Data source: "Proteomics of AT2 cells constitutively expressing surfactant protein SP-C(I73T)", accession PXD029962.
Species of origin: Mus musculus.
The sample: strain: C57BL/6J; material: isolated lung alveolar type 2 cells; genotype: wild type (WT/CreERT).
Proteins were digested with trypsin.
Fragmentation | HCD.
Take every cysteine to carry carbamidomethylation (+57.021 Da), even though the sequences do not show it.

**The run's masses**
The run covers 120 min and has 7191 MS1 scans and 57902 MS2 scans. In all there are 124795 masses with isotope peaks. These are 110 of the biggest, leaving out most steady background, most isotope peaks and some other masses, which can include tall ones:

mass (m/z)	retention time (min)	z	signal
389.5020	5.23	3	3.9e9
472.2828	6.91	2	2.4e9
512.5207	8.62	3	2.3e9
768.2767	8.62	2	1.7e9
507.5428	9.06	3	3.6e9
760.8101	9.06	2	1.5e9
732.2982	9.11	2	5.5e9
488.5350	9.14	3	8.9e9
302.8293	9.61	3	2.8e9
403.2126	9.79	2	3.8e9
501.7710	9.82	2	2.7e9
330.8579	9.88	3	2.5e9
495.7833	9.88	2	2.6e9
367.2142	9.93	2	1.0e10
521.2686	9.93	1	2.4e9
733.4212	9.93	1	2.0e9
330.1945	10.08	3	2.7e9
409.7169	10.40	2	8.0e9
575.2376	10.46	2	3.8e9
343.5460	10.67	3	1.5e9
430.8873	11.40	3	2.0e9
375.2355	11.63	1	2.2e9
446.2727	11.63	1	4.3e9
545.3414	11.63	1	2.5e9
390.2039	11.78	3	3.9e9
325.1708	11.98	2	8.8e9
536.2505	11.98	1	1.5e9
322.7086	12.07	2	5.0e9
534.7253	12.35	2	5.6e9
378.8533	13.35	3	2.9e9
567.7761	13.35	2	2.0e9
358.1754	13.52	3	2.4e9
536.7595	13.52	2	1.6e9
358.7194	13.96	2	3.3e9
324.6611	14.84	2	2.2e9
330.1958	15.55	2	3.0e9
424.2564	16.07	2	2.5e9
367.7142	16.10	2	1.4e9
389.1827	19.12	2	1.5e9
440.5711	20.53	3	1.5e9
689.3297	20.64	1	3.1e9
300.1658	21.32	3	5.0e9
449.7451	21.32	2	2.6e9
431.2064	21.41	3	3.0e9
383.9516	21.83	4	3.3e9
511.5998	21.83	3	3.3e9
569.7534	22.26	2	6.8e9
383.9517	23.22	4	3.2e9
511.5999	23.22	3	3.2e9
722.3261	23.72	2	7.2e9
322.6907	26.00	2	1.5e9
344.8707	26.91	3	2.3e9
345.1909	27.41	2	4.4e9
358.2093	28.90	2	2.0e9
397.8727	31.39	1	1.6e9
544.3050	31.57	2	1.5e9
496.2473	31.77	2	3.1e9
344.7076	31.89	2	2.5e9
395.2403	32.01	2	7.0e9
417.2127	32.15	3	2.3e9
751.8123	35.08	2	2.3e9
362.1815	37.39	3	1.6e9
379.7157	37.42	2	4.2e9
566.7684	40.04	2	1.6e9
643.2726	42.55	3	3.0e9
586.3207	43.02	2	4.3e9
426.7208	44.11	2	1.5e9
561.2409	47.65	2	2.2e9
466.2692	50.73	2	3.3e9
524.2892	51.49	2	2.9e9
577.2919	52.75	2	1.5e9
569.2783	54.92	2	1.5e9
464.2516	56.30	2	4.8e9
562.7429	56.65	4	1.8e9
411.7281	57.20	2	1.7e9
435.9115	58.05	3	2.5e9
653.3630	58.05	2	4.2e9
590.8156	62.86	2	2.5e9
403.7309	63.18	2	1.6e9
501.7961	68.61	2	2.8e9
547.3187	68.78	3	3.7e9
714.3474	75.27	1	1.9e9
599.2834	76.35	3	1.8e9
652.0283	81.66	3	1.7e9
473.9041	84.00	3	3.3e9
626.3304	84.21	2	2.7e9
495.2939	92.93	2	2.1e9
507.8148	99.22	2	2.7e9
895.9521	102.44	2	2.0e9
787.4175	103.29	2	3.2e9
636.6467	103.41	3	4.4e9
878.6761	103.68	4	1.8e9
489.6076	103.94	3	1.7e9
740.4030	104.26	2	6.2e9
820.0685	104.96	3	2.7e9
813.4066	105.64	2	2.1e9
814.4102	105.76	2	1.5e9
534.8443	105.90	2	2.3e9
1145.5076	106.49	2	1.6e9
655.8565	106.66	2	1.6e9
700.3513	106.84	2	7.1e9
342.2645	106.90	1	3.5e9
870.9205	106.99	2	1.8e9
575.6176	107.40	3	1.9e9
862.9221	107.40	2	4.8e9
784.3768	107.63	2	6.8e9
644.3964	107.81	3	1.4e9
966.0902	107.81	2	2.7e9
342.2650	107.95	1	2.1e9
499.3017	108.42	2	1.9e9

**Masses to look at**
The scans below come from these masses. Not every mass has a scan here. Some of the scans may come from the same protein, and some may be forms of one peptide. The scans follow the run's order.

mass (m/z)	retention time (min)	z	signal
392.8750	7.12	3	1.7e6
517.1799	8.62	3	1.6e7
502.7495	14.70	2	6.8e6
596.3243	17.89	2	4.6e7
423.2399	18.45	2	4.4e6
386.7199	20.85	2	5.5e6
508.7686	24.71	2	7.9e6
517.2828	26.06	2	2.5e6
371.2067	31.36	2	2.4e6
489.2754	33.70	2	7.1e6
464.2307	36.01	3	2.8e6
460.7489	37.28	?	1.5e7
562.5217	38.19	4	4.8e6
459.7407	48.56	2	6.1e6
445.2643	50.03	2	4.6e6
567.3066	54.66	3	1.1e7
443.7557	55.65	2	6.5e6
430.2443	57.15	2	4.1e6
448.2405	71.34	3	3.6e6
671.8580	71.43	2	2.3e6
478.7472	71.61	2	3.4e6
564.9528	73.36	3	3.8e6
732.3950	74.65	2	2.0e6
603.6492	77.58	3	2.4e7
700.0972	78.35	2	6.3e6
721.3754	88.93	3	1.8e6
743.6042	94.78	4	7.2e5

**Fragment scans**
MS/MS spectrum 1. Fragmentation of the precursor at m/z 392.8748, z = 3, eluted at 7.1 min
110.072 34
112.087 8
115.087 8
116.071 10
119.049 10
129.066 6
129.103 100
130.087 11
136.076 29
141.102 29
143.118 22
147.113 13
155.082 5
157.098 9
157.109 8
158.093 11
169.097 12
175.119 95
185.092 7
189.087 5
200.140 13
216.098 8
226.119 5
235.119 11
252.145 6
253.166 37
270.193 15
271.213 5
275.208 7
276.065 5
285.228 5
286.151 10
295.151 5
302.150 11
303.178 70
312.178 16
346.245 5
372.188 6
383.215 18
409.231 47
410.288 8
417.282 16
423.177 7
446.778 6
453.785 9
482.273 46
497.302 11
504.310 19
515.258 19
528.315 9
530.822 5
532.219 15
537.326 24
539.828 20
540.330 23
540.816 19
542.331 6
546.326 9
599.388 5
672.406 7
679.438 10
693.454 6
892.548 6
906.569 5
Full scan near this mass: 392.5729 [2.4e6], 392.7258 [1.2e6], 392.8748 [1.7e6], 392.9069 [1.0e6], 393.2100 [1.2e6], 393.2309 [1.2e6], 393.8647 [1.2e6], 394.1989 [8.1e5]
Sequence: GAKDCVEAAKK - strong
Protein: Vigilin (Hdlbp, Q8VDJ3)
Ions assigned: 147.113 y1, 275.208 y2, 346.245 y3, 417.282 y4, 546.326 y5, 129.066 b2, 372.188 b4, 532.219 b5, 129.103 y1-H2O, 130.087 y1-NH3, 528.315 y5-H2O

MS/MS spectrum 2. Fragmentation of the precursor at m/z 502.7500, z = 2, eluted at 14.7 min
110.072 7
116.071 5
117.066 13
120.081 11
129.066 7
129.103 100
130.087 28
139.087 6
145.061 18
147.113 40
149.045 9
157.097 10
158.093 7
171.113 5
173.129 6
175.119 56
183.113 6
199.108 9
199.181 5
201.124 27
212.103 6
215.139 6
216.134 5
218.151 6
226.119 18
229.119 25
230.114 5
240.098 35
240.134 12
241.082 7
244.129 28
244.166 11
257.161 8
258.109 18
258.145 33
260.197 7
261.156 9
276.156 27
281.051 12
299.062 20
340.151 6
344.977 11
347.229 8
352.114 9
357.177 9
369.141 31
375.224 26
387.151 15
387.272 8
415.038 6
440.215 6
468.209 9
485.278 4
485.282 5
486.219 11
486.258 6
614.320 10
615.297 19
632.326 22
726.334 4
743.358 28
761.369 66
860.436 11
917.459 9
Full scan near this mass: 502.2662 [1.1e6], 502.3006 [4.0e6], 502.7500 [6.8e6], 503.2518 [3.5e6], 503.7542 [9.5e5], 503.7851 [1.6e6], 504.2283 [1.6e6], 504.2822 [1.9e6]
Sequence: SGVEQEVEK - very strong
Protein: Envoplakin (Evpl, Q9D952)
Ions assigned: 147.113 y1, 276.156 y2, 375.224 y3, 632.326 y5, 761.369 y6, 860.436 y7, 917.459 y8, 145.061 b2, 244.129 b3, 129.103 y1-H2O, 130.087 y1-NH3, 258.145 y2-H2O, 486.258 y4-H2O, 614.320 y5-H2O, 615.297 y5-NH3, 743.358 y6-H2O, 226.119 b3-H2O, 117.066 a2, 216.134 a3, 157.097 internal-GV, 201.124 internal-VE-CO, 229.119 internal-VE, 230.114 internal-EQ-CO, 240.098 internal-EQ-H2O, 258.109 internal-EQ, 357.177 internal-VEQ, 369.141 internal-EQE-H2O, 387.151 internal-EQE, 486.219 internal-VEQE

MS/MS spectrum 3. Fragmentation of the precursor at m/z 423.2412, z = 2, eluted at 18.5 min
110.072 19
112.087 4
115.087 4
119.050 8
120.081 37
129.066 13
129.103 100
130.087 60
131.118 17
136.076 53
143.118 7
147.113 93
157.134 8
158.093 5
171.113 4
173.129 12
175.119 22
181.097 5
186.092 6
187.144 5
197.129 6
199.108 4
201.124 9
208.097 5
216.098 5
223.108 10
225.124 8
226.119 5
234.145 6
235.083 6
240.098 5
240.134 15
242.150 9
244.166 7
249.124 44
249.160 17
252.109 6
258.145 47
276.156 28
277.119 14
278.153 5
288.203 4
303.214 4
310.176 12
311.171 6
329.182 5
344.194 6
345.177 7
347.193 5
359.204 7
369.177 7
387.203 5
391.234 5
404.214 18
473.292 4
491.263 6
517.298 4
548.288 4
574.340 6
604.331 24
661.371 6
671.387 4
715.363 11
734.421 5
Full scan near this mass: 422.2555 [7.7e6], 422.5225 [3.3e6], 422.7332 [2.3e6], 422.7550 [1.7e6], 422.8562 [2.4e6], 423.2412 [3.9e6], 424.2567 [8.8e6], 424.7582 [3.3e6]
Sequence: LQSLGAEK - very strong
Protein: Envoplakin (Evpl, Q9D952)
Ions assigned: 147.113 y1, 276.156 y2, 347.193 y3, 404.214 y4, 517.298 y5, 604.331 y6, 242.150 b2, 329.182 b3, 129.103 y1-H2O, 130.087 y1-NH3, 258.145 y2-H2O, 715.363 y7-NH3, 225.124 b2-NH3, 311.171 b3-H2O

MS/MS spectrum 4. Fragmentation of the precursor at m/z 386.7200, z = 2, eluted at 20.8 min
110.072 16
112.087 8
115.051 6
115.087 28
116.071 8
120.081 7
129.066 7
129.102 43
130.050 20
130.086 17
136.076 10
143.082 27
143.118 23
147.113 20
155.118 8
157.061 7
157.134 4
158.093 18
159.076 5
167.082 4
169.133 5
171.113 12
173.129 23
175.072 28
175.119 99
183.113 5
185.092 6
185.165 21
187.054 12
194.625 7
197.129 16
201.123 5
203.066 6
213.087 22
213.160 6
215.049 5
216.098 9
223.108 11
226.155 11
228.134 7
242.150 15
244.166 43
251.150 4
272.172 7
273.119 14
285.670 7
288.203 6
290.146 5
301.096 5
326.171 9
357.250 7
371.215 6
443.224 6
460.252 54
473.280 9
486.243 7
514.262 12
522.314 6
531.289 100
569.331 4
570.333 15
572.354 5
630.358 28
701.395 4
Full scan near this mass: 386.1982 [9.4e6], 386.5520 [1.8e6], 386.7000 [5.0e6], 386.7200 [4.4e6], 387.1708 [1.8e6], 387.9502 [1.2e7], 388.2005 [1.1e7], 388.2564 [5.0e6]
Sequence: AAVAGLDR - very strong
Protein: Trifunctional purine biosynthetic protein adenosine-3 (Gart, Q64737)
Ions assigned: 175.119 y1, 290.146 y2, 460.252 y4, 531.289 y5, 630.358 y6, 701.395 y7, 143.082 b2, 242.150 b3, 158.093 y1-NH3, 273.119 y2-NH3, 443.224 y4-NH3, 514.262 y5-NH3, 115.087 a2, 129.066 internal-AG, 143.118 internal-AV-CO, 171.113 internal-AV, 228.134 internal-VAG, 112.087 R-NH3 immonium

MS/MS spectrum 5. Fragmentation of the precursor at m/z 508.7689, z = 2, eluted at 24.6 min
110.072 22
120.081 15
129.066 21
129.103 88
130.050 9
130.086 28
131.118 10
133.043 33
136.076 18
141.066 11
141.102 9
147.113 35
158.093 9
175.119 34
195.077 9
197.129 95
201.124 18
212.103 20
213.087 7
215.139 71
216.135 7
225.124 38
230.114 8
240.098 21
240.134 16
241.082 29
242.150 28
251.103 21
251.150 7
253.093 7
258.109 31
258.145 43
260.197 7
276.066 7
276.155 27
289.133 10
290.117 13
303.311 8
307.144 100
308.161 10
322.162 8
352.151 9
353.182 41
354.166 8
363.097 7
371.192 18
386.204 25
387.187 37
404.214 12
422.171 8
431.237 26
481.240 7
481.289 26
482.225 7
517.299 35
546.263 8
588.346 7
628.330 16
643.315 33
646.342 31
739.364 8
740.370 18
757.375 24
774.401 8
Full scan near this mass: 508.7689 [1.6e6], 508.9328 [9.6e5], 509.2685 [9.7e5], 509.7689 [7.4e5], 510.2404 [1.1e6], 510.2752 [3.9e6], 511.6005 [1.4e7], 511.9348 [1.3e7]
Sequence: ELQELQEK - very strong
Protein: Envoplakin (Evpl, Q9D952)
Ions assigned: 147.113 y1, 276.155 y2, 404.214 y3, 517.299 y4, 646.342 y5, 774.401 y6, 371.192 b3, 129.103 y1-H2O, 130.086 y1-NH3, 258.145 y2-H2O, 386.204 y3-H2O, 387.187 y3-NH3, 628.330 y5-H2O, 757.375 y6-NH3, 225.124 b2-H2O, 353.182 b3-H2O, 354.166 b3-NH3, 482.225 b4-H2O, 215.139 a2

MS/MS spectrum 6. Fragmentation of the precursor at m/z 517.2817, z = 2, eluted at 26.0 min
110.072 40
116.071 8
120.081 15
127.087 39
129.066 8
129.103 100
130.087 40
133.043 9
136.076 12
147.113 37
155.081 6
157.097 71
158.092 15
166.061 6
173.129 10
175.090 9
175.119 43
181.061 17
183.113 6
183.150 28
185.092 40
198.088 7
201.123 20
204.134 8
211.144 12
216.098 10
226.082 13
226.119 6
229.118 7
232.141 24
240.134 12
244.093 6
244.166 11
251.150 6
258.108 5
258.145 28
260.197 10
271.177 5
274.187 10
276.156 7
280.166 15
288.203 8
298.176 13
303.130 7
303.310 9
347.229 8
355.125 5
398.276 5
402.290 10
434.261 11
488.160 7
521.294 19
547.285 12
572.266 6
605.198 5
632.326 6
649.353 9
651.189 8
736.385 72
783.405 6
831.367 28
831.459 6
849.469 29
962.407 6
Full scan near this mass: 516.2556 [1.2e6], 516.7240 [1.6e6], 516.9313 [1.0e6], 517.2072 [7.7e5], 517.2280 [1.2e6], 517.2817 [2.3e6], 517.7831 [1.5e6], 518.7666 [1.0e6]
Sequence: SPLSQSSSLK - very strong
Protein: Envoplakin (Evpl, Q9D952)
Ions assigned: 147.113 y1, 260.197 y2, 347.229 y3, 434.261 y4, 521.294 y5, 649.353 y6, 736.385 y7, 849.469 y8, 185.092 b2, 298.176 b3, 129.103 y1-H2O, 130.087 y1-NH3, 632.326 y6-NH3, 831.459 y8-H2O, 280.166 b3-H2O, 157.097 a2, 303.130 internal-SQS

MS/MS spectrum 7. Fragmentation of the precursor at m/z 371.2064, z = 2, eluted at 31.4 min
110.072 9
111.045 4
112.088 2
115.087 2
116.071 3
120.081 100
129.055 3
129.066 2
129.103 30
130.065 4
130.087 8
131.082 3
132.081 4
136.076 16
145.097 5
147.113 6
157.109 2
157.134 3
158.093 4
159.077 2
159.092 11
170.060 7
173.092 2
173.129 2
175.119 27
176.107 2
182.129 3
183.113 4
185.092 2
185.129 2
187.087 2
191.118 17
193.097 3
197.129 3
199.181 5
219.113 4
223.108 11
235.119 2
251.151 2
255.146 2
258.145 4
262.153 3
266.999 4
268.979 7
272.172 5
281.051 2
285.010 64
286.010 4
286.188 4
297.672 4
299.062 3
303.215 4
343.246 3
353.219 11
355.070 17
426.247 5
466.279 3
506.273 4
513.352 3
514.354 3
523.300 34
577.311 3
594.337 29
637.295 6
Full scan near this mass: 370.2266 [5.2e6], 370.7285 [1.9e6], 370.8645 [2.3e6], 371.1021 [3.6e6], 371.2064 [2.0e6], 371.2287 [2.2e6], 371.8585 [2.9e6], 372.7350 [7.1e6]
Sequence: FAAPAHK - moderate
Protein: Receptor-type tyrosine-protein phosphatase S (Ptprs, B0V2N1), if the peptide is right
Ions assigned: 147.113 y1, 523.300 y5, 262.153 y5^2+, 594.337 y6, 297.672 y6^2+, 219.113 b2, 129.103 y1-H2O, 130.087 y1-NH3, 506.273 y5-NH3, 577.311 y6-NH3, 191.118 a2, 110.072 H immonium, 120.081 F immonium

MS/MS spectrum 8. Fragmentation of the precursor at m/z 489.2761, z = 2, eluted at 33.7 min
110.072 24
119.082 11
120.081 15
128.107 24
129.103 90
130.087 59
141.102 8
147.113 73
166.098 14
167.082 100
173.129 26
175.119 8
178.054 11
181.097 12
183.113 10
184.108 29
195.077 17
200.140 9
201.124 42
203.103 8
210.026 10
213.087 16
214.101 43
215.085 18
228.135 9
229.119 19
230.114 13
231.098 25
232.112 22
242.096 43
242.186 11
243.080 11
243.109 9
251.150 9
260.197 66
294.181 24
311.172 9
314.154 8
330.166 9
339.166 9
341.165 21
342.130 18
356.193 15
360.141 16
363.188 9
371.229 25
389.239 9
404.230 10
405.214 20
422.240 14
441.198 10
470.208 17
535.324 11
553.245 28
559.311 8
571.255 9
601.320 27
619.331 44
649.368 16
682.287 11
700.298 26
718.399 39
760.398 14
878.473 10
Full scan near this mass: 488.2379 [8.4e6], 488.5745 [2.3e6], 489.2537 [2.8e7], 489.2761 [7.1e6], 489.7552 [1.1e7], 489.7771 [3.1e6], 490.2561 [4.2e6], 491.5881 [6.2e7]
Sequence: VTQNIQFK - very strong
Protein: Stabilizer of axonemal microtubules 2 (Saxo2, Q8BQB6)
Ions assigned: 147.113 y1, 294.181 y2, 422.240 y3, 535.324 y4, 649.368 y5, 878.473 y7, 201.124 b2, 129.103 y1-H2O, 130.087 y1-NH3, 404.230 y3-H2O, 405.214 y3-NH3, 760.398 y6-NH3, 183.113 b2-H2O, 311.172 b3-H2O, 173.129 a2, 356.193 internal-QNI, 120.081 F immonium

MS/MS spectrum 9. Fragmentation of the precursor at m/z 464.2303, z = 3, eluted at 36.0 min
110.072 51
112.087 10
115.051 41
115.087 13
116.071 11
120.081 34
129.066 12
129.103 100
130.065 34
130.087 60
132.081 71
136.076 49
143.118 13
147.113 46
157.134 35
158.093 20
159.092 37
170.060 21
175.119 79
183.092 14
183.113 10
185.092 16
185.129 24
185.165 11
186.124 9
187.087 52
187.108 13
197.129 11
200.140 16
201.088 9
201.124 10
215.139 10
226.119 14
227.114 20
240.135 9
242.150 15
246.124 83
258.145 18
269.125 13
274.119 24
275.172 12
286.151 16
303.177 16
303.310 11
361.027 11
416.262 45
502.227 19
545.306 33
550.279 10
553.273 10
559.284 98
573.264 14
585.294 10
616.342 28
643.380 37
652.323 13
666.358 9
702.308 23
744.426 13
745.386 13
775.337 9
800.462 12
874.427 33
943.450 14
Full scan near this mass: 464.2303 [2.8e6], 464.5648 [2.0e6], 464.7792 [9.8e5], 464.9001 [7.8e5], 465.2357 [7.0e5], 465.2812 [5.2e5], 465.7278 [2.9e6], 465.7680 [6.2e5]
Sequence: SWSREEAELQR - very strong
Protein: Envoplakin (Evpl, Q9D952)
Ions assigned: 175.119 y1, 303.177 y2, 416.262 y3, 545.306 y4, 616.342 y5, 745.386 y6, 874.427 y7, 559.284 y9^2+, 652.323 y10^2+, 274.119 b2, 775.337 b6, 158.093 y1-NH3, 286.151 y2-NH3, 550.279 y9-H2O^2+, 246.124 a2, 502.227 internal-SREE, 112.087 R-NH3 immonium, 159.092 W immonium

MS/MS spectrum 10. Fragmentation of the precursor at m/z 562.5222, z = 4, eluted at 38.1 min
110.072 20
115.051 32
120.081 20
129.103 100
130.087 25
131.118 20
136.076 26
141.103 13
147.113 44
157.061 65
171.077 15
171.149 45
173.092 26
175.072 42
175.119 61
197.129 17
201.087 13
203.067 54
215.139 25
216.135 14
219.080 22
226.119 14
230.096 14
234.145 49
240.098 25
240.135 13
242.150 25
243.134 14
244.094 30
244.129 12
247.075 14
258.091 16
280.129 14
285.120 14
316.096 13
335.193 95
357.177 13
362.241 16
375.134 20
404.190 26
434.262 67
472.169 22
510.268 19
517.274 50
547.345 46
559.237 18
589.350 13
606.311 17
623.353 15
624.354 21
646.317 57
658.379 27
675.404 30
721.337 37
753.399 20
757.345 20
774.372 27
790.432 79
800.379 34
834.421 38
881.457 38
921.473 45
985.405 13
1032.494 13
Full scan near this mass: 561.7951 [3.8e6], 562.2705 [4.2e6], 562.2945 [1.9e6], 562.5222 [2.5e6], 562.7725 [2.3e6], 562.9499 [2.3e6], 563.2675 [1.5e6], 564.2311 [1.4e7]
Sequence: VVKQPCPSDGDMVIDEDKSK - strong
Protein: PC4 and SFRS1-interacting protein (Psip1, Q99JF8)
Ions assigned: 147.113 y1, 234.145 y2, 362.241 y3, 606.311 y5, 721.337 y6, 834.421 y7, 129.103 y1-H2O, 130.087 y1-NH3, 216.135 y2-H2O, 171.149 a2
Probable second peptide in the scan: SDMDQIVTSK [z=2] - 203.067 b2, 335.193 y3, 434.262 y4, 547.345 y5, 675.404 y6, 790.432 y7, 921.473 y8

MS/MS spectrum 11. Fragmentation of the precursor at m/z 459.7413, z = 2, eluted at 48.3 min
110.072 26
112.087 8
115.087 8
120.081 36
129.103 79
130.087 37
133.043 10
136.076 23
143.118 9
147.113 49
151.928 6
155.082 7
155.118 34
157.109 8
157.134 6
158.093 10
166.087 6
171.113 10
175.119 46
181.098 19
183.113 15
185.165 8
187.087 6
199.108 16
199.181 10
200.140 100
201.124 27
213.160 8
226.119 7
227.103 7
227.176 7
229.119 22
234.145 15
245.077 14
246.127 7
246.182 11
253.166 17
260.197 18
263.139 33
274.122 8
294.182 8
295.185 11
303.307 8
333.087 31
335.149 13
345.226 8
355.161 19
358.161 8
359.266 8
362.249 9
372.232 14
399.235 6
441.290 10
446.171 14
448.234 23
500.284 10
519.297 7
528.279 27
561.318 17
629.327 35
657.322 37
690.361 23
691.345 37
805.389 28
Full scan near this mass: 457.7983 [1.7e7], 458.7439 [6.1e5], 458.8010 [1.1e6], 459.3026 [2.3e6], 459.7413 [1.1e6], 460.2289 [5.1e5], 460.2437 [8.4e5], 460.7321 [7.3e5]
Sequence: LDEILCR - very strong
Protein: Centriolin (Cntrl, A2AL36)
Ions assigned: 175.119 y1, 335.149 y2, 448.234 y3, 561.318 y4, 690.361 y5, 805.389 y6, 229.119 b2, 358.161 b3, 157.109 y1-H2O, 158.093 y1-NH3, 201.124 a2, 112.087 R-NH3 immonium, 133.043 C(cam) immonium

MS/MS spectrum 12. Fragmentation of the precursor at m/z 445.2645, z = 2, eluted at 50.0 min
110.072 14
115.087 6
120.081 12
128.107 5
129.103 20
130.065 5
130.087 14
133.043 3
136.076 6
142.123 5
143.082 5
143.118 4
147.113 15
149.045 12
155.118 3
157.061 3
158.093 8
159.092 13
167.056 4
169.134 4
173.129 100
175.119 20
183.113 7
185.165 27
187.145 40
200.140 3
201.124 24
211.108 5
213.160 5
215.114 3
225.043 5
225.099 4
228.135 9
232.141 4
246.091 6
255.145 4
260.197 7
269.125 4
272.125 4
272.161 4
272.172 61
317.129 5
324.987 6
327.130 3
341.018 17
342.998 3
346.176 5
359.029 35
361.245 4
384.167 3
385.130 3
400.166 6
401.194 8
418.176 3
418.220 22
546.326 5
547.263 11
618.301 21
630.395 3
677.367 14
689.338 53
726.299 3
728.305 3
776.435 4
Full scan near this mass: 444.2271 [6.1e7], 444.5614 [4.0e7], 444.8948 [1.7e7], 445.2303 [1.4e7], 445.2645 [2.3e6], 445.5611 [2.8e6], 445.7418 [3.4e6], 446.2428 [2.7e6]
Sequence: LVMNATLK - strong
Protein: Endosome/lysosome-associated apoptosis and autophagy regulator 1 (Elapor1, A2AFS3)
Ions assigned: 147.113 y1, 260.197 y2, 361.245 y3, 546.326 y5, 677.367 y6, 776.435 y7, 213.160 b2, 129.103 y1-H2O, 130.087 y1-NH3, 185.165 a2

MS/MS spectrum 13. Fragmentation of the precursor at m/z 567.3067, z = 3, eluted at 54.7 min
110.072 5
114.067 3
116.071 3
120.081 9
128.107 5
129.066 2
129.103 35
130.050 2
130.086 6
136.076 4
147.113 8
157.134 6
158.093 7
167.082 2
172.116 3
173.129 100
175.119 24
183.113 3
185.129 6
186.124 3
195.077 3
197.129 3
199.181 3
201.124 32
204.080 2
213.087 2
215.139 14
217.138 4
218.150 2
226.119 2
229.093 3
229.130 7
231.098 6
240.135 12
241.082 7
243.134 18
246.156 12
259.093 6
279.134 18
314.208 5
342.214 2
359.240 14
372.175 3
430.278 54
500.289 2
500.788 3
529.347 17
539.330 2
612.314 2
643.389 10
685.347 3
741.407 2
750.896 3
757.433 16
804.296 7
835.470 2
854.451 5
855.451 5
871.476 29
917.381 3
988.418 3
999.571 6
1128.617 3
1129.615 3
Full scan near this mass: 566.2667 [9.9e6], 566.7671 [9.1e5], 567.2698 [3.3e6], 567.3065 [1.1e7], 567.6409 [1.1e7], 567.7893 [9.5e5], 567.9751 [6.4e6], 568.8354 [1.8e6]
Sequence: SLLEEEKNNNVALAR - very strong
Protein: Envoplakin (Evpl, Q9D952)
Ions assigned: 175.119 y1, 246.156 y2, 359.240 y3, 430.278 y4, 529.347 y5, 643.389 y6, 757.433 y7, 871.476 y8, 999.571 y9, 500.289 y9^2+, 1128.617 y10, 201.124 b2, 314.208 b3, 158.093 y1-NH3, 229.130 y2-NH3, 342.214 y3-NH3, 854.451 y8-NH3, 685.347 y12-NH3^2+, 183.113 b2-H2O, 173.129 a2, 157.134 internal-AL-CO, 185.129 internal-AL, 215.139 internal-LE-CO, 229.093 internal-NN, 231.098 internal-EE-CO, 241.082 internal-EE-H2O, 243.134 internal-LE, 259.093 internal-EE, 372.175 internal-LEE, 855.451 y8-NH3 isotope, 1129.615 y10 isotope

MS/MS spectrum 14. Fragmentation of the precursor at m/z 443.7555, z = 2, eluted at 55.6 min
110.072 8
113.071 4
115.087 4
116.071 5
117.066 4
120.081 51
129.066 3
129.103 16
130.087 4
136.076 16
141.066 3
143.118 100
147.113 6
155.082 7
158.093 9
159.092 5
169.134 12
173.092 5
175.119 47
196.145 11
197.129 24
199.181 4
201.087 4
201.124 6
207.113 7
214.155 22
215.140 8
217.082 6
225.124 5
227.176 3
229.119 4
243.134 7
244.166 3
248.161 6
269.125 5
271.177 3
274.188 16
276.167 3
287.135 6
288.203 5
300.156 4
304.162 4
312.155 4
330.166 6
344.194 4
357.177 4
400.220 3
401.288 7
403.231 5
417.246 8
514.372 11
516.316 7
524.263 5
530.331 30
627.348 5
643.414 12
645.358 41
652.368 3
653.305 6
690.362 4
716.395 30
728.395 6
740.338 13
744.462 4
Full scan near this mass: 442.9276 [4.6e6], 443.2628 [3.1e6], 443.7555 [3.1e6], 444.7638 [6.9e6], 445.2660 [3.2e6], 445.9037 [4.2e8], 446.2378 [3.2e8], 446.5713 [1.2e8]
Sequence: QLELEVR - strong
Protein: Envoplakin (Evpl, Q9D952)
Ions assigned: 175.119 y1, 274.188 y2, 403.231 y3, 516.316 y4, 645.358 y5, 158.093 y1-NH3, 627.348 y5-H2O, 225.124 b2-NH3, 214.155 a2

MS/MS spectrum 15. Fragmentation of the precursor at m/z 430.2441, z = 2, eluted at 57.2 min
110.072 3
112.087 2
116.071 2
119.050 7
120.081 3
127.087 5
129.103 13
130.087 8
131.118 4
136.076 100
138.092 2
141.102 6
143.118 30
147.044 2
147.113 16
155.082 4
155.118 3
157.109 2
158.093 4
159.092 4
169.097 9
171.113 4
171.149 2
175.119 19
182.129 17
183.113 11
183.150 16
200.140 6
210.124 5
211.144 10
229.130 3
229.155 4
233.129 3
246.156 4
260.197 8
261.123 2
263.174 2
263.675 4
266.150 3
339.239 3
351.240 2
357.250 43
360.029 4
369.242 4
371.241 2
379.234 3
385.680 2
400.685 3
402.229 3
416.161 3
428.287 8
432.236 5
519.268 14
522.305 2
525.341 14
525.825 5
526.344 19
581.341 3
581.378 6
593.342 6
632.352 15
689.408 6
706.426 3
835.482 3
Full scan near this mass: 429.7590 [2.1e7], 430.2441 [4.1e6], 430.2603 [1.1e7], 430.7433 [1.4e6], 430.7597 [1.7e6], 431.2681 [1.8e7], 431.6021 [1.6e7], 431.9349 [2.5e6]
Sequence: QVLSWAR - strong
Protein: Envoplakin (Evpl, Q9D952)
Ions assigned: 175.119 y1, 246.156 y2, 432.236 y3, 519.268 y4, 632.352 y5, 157.109 y1-H2O, 158.093 y1-NH3, 229.130 y2-NH3, 210.124 b2-H2O, 200.140 a2, 112.087 R-NH3 immonium, 159.092 W immonium

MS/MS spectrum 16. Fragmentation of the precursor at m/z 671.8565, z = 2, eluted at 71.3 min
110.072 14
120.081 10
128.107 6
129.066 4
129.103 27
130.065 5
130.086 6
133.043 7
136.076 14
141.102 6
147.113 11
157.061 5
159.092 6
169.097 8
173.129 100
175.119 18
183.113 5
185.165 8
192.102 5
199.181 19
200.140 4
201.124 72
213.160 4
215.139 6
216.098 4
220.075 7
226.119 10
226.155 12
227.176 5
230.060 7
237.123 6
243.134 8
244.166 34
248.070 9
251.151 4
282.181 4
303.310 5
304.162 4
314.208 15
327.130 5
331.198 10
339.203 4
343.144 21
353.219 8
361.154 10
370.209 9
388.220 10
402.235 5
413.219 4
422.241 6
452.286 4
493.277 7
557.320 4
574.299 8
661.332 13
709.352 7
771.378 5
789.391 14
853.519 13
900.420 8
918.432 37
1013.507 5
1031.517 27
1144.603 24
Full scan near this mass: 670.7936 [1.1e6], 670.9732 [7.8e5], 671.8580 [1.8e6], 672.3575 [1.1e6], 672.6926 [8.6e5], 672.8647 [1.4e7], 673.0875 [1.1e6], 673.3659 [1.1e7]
Sequence: CSLEPALAVSAPK - very strong
Protein: Envoplakin (Evpl, Q9D952)
Ions assigned: 147.113 y1, 244.166 y2, 402.235 y4, 853.519 y9, 248.070 b2, 361.154 b3, 771.378 b7, 129.103 y1-H2O, 130.086 y1-NH3, 226.155 y2-H2O, 230.060 b2-H2O, 343.144 b3-H2O, 133.043 a1, 220.075 a2

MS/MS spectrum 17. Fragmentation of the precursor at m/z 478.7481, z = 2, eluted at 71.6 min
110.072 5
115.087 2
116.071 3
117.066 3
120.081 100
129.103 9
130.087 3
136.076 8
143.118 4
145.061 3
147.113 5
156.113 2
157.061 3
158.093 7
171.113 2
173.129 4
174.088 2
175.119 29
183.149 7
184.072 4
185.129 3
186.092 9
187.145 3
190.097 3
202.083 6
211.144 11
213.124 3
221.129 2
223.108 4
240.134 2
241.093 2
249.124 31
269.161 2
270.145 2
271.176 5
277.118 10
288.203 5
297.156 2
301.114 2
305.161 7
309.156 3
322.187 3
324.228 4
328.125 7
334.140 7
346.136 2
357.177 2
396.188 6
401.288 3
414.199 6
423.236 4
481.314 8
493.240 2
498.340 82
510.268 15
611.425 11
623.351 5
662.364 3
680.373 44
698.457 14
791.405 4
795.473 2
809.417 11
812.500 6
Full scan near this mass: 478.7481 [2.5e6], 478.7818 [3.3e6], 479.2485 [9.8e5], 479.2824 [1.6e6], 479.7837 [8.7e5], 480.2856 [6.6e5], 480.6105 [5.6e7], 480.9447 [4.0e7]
Sequence: FEGLSTFR - very strong
Protein: Stabilizer of axonemal microtubules 2 (Saxo2, Q8BQB6)
Ions assigned: 175.119 y1, 322.187 y2, 423.236 y3, 510.268 y4, 623.351 y5, 680.373 y6, 809.417 y7, 277.118 b2, 334.140 b3, 158.093 y1-NH3, 305.161 y2-NH3, 493.240 y4-NH3, 662.364 y6-H2O, 791.405 y7-H2O, 249.124 a2, 143.118 internal-GL-CO, 171.113 internal-GL, 120.081 F immonium
Probable second peptide in the scan: GSNSLPLLR [z=2] - 145.061 b2, 288.203 y2, 346.136 b4, 401.288 y3, 498.340 y4, 611.425 y5, 698.457 y6, 812.500 y7

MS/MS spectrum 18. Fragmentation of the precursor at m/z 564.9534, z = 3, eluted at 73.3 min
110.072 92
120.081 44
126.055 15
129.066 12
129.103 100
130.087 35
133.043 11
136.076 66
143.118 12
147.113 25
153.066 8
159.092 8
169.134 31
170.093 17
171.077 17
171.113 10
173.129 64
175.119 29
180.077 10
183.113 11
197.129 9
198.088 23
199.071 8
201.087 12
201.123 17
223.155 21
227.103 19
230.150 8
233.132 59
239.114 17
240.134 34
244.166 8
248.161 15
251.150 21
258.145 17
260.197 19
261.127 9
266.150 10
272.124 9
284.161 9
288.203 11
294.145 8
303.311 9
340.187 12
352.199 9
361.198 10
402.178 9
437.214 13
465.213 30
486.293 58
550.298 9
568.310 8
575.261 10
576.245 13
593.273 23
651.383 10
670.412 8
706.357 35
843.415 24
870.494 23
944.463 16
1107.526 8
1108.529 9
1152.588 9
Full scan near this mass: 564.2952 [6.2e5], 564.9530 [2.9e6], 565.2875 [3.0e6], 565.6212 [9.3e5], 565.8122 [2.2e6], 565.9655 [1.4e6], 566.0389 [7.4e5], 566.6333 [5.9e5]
Sequence: QSLGSLYTHLQGCTK - very strong
Protein: Envoplakin (Evpl, Q9D952)
Ions assigned: 147.113 y1, 248.161 y2, 465.213 y4, 593.273 y5, 706.357 y6, 843.415 y7, 944.463 y8, 1107.526 y9, 129.103 y1-H2O, 130.087 y1-NH3, 230.150 y2-H2O, 575.261 y5-H2O, 576.245 y5-NH3, 198.088 b2-H2O, 199.071 b2-NH3, 568.310 b6-H2O, 240.134 internal-SLG-H2O, 258.145 internal-SLG, 352.199 internal-THL, 402.178 internal-YTH, 110.072 H immonium, 133.043 C(cam) immonium, 136.076 Y immonium, 1108.529 y9 isotope

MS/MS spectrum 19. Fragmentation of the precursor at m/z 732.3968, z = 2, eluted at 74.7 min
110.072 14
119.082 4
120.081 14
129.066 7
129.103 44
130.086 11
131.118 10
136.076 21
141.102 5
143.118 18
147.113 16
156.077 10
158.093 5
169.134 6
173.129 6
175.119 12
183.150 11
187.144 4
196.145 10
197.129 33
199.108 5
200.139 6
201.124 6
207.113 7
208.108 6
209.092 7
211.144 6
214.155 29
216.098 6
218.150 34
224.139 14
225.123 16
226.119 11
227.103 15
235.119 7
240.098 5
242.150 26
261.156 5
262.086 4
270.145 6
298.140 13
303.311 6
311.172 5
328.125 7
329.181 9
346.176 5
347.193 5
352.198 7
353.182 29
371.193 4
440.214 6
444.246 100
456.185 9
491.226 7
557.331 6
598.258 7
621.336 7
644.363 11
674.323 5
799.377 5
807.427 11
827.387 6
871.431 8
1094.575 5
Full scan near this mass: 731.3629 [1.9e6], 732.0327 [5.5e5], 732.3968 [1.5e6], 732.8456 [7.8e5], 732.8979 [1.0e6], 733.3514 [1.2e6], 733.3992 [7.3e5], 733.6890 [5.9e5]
Sequence: QLQSSLYSIPEAK - very strong
Protein: Coiled-coil domain-containing protein 181 (Ccdc181, Q80ZU5)
Ions assigned: 147.113 y1, 218.150 y2, 347.193 y3, 444.246 y4, 557.331 y5, 644.363 y6, 807.427 y7, 1094.575 y10, 242.150 b2, 129.103 y1-H2O, 130.086 y1-NH3, 200.139 y2-H2O, 201.124 y2-NH3, 329.181 y3-H2O, 224.139 b2-H2O, 225.123 b2-NH3, 352.198 b3-H2O, 353.182 b3-NH3, 440.214 b4-NH3, 214.155 a2, 183.150 internal-IP-CO, 199.108 internal-PE-CO, 209.092 internal-PE-H2O, 211.144 internal-IP, 216.098 internal-QS, 227.103 internal-PE, 298.140 internal-PEA, 136.076 Y immonium
Probable second peptide in the scan: LQEYFSVAAGAGDH [z=2] - 156.077 y1, 328.125 y3, 371.193 b3, 456.185 y5, 598.258 y7

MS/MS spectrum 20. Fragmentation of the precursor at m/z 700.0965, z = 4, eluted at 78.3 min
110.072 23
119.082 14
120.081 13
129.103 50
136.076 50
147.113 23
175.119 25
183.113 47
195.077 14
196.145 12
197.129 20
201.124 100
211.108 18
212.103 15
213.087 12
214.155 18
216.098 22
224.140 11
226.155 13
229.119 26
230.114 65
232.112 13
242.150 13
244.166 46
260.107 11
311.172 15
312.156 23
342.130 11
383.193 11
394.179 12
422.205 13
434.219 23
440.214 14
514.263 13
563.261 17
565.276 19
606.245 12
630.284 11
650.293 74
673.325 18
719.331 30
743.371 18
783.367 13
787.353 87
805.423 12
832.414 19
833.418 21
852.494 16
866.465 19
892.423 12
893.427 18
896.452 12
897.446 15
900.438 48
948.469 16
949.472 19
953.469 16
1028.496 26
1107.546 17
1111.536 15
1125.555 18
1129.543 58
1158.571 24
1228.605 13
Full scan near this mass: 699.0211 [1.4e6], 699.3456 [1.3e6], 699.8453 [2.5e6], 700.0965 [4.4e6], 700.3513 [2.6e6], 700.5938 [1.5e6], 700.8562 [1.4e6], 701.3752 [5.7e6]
Sequence: EVTQIERDPGLDSQVTQLHSEMQR via the M+1 peak - strong
Protein: Envoplakin (Evpl, Q9D952)
Ions assigned: 175.119 y1, 434.219 y3, 563.261 y4, 650.293 y5, 787.353 y6, 394.179 y6^2+, 900.438 y7, 1028.496 y8, 1129.543 y9, 565.276 y9^2+, 1228.605 y10, 229.119 b2, 1125.555 b10, 1111.536 y9-H2O, 211.108 b2-H2O, 312.156 b3-H2O, 440.214 b4-H2O, 953.469 b8-H2O, 1107.546 b10-H2O, 201.124 a2, 212.103 internal-TQ-H2O, 213.087 internal-DP, 214.155 internal-QI-CO, 216.098 internal-SQ, 230.114 internal-TQ, 232.112 internal-MQ-CO, 242.150 internal-QI, 260.107 internal-MQ, 383.193 internal-DPGL, 514.263 internal-IERD, 110.072 H immonium

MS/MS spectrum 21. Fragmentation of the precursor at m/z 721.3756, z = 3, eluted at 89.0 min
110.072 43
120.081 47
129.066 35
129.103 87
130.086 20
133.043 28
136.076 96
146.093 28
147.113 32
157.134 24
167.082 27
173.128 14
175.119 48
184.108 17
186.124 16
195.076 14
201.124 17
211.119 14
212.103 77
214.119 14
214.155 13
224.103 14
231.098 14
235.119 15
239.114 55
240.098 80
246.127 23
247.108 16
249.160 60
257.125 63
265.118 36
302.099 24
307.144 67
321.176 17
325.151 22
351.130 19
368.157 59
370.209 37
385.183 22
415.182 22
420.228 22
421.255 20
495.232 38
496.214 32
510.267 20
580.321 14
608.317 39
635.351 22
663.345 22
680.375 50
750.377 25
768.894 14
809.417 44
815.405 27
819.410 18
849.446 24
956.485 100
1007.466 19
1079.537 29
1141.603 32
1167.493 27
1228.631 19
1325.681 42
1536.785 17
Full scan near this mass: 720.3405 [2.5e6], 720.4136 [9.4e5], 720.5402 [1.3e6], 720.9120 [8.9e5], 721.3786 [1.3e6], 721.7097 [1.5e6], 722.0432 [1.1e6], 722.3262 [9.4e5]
Relative to scan 17, the neutral mass is about 1205.62 Da heavier. Recurring here: scan 17's y1, y4, y6 and y7.
Sequence: QQQQIPNPSGKFEGLSTFR - very strong
Protein: Stabilizer of axonemal microtubules 2 (Saxo2, Q8BQB6)
Ions assigned: 175.119 y1, 510.267 y4, 680.375 y6, 809.417 y7, 956.485 y8, 1141.603 y10, 1228.631 y11, 1325.681 y12, 663.345 y12^2+, 1536.785 y14, 768.894 y14^2+, 257.125 b2, 385.183 b3, 239.114 b2-H2O, 240.098 b2-NH3, 368.157 b3-NH3, 495.232 b4-H2O, 496.214 b4-NH3, 608.317 b5-H2O, 819.410 b7-H2O, 173.128 internal-LS-CO, 184.108 internal-PN-CO, 186.124 internal-GK, 201.124 internal-LS, 212.103 internal-PN, 370.209 internal-QQI, 420.228 internal-SGKF, 120.081 F immonium

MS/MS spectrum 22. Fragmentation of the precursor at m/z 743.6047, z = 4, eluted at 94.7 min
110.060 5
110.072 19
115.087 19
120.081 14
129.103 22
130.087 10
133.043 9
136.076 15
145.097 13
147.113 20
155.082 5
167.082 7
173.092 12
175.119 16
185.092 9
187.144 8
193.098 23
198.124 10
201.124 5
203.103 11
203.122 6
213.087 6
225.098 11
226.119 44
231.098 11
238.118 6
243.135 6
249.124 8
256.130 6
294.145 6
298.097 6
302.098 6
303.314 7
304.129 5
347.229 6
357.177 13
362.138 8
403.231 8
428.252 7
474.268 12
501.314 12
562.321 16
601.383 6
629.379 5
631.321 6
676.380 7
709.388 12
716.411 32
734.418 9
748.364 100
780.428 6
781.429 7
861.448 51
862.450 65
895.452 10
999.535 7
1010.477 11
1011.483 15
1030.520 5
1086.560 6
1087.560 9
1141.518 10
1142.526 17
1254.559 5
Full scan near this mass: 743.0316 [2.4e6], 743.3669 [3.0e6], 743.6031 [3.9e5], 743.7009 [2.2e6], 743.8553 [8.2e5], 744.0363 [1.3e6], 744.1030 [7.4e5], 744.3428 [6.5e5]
Sequence: ATTEMVLSHCPEDVELCHQFIAAGQK - weak
Protein: Asparaginyl-tRNA synthetase (Nars2, Q8BGV0), if the peptide is right
Ions assigned: 147.113 y1, 403.231 y4, 474.268 y5, 734.418 y7, 999.535 y9, 173.092 b2, 129.103 y1-H2O, 130.087 y1-NH3, 155.082 b2-H2O, 256.130 b3-H2O, 145.097 a2, 110.072 H immonium, 120.081 F immonium, 133.043 C(cam) immonium
Probable second peptide in the scan: IYRAEDIPQMDDAFSQTVK [z=3] - 347.229 y3, 562.321 y5, 709.388 y6, 748.364 b6, 780.428 y7, 861.448 b7, 895.452 y8, 1010.477 y9, 1086.560 b9, 1141.518 y10

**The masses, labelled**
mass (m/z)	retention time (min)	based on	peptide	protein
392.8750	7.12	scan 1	GAKDCVEAAKK	Hdlbp
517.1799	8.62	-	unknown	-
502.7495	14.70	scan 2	SGVEQEVEK	Evpl
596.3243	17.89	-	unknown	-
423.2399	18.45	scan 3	LQSLGAEK	Evpl
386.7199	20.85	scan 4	AAVAGLDR	Gart
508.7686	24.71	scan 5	ELQELQEK	Evpl
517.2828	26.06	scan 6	SPLSQSSSLK	Evpl
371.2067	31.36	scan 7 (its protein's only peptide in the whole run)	FAAPAHK (uncertain)	Ptprs, if the peptide is right (rests on one peptide)
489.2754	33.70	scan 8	VTQNIQFK	Saxo2
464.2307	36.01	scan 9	SWSREEAELQR	Evpl
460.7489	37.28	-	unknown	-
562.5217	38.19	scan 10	VVKQPCPSDGDMVIDEDKSK	Psip1
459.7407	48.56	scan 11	LDEILCR	Cntrl
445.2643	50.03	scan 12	LVMNATLK	Elapor1
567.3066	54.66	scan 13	SLLEEEKNNNVALAR	Evpl
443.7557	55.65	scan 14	QLELEVR	Evpl
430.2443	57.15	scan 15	QVLSWAR	Evpl
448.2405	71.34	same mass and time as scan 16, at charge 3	CSLEPALAVSAPK	Evpl
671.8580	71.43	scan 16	CSLEPALAVSAPK	Evpl
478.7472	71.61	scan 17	FEGLSTFR	Saxo2
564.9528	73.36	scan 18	QSLGSLYTHLQGCTK	Evpl
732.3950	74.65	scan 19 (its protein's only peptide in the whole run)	QLQSSLYSIPEAK	Ccdc181 (rests on one peptide)
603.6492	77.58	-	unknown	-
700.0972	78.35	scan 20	EVTQIERDPGLDSQVTQLHSEMQR via the M+1 peak	Evpl
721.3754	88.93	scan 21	QQQQIPNPSGKFEGLSTFR	Saxo2
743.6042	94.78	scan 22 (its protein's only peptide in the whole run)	ATTEMVLSHCPEDVELCHQFIAAGQK (uncertain)	Nars2, if the peptide is right (rests on one peptide)

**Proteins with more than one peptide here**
- Scans 2, 3, 5, 6, 9, 13, 14, 15, 16, 18 and 20: 11 peptides of Envoplakin (Evpl, Q9D952). These scans cover residues 223-237, 544-560, 576-583, 830-842, 1019-1042, 1158-1180, 1226-1234, 1405-1411 and 1574-1584 of its 2035 residues.
- Scans 8, 17 and 21: 3 peptides of Stabilizer of axonemal microtubules 2 (Saxo2, Q8BQB6). These scans cover residues 202-209 and 298-316 of its 394 residues.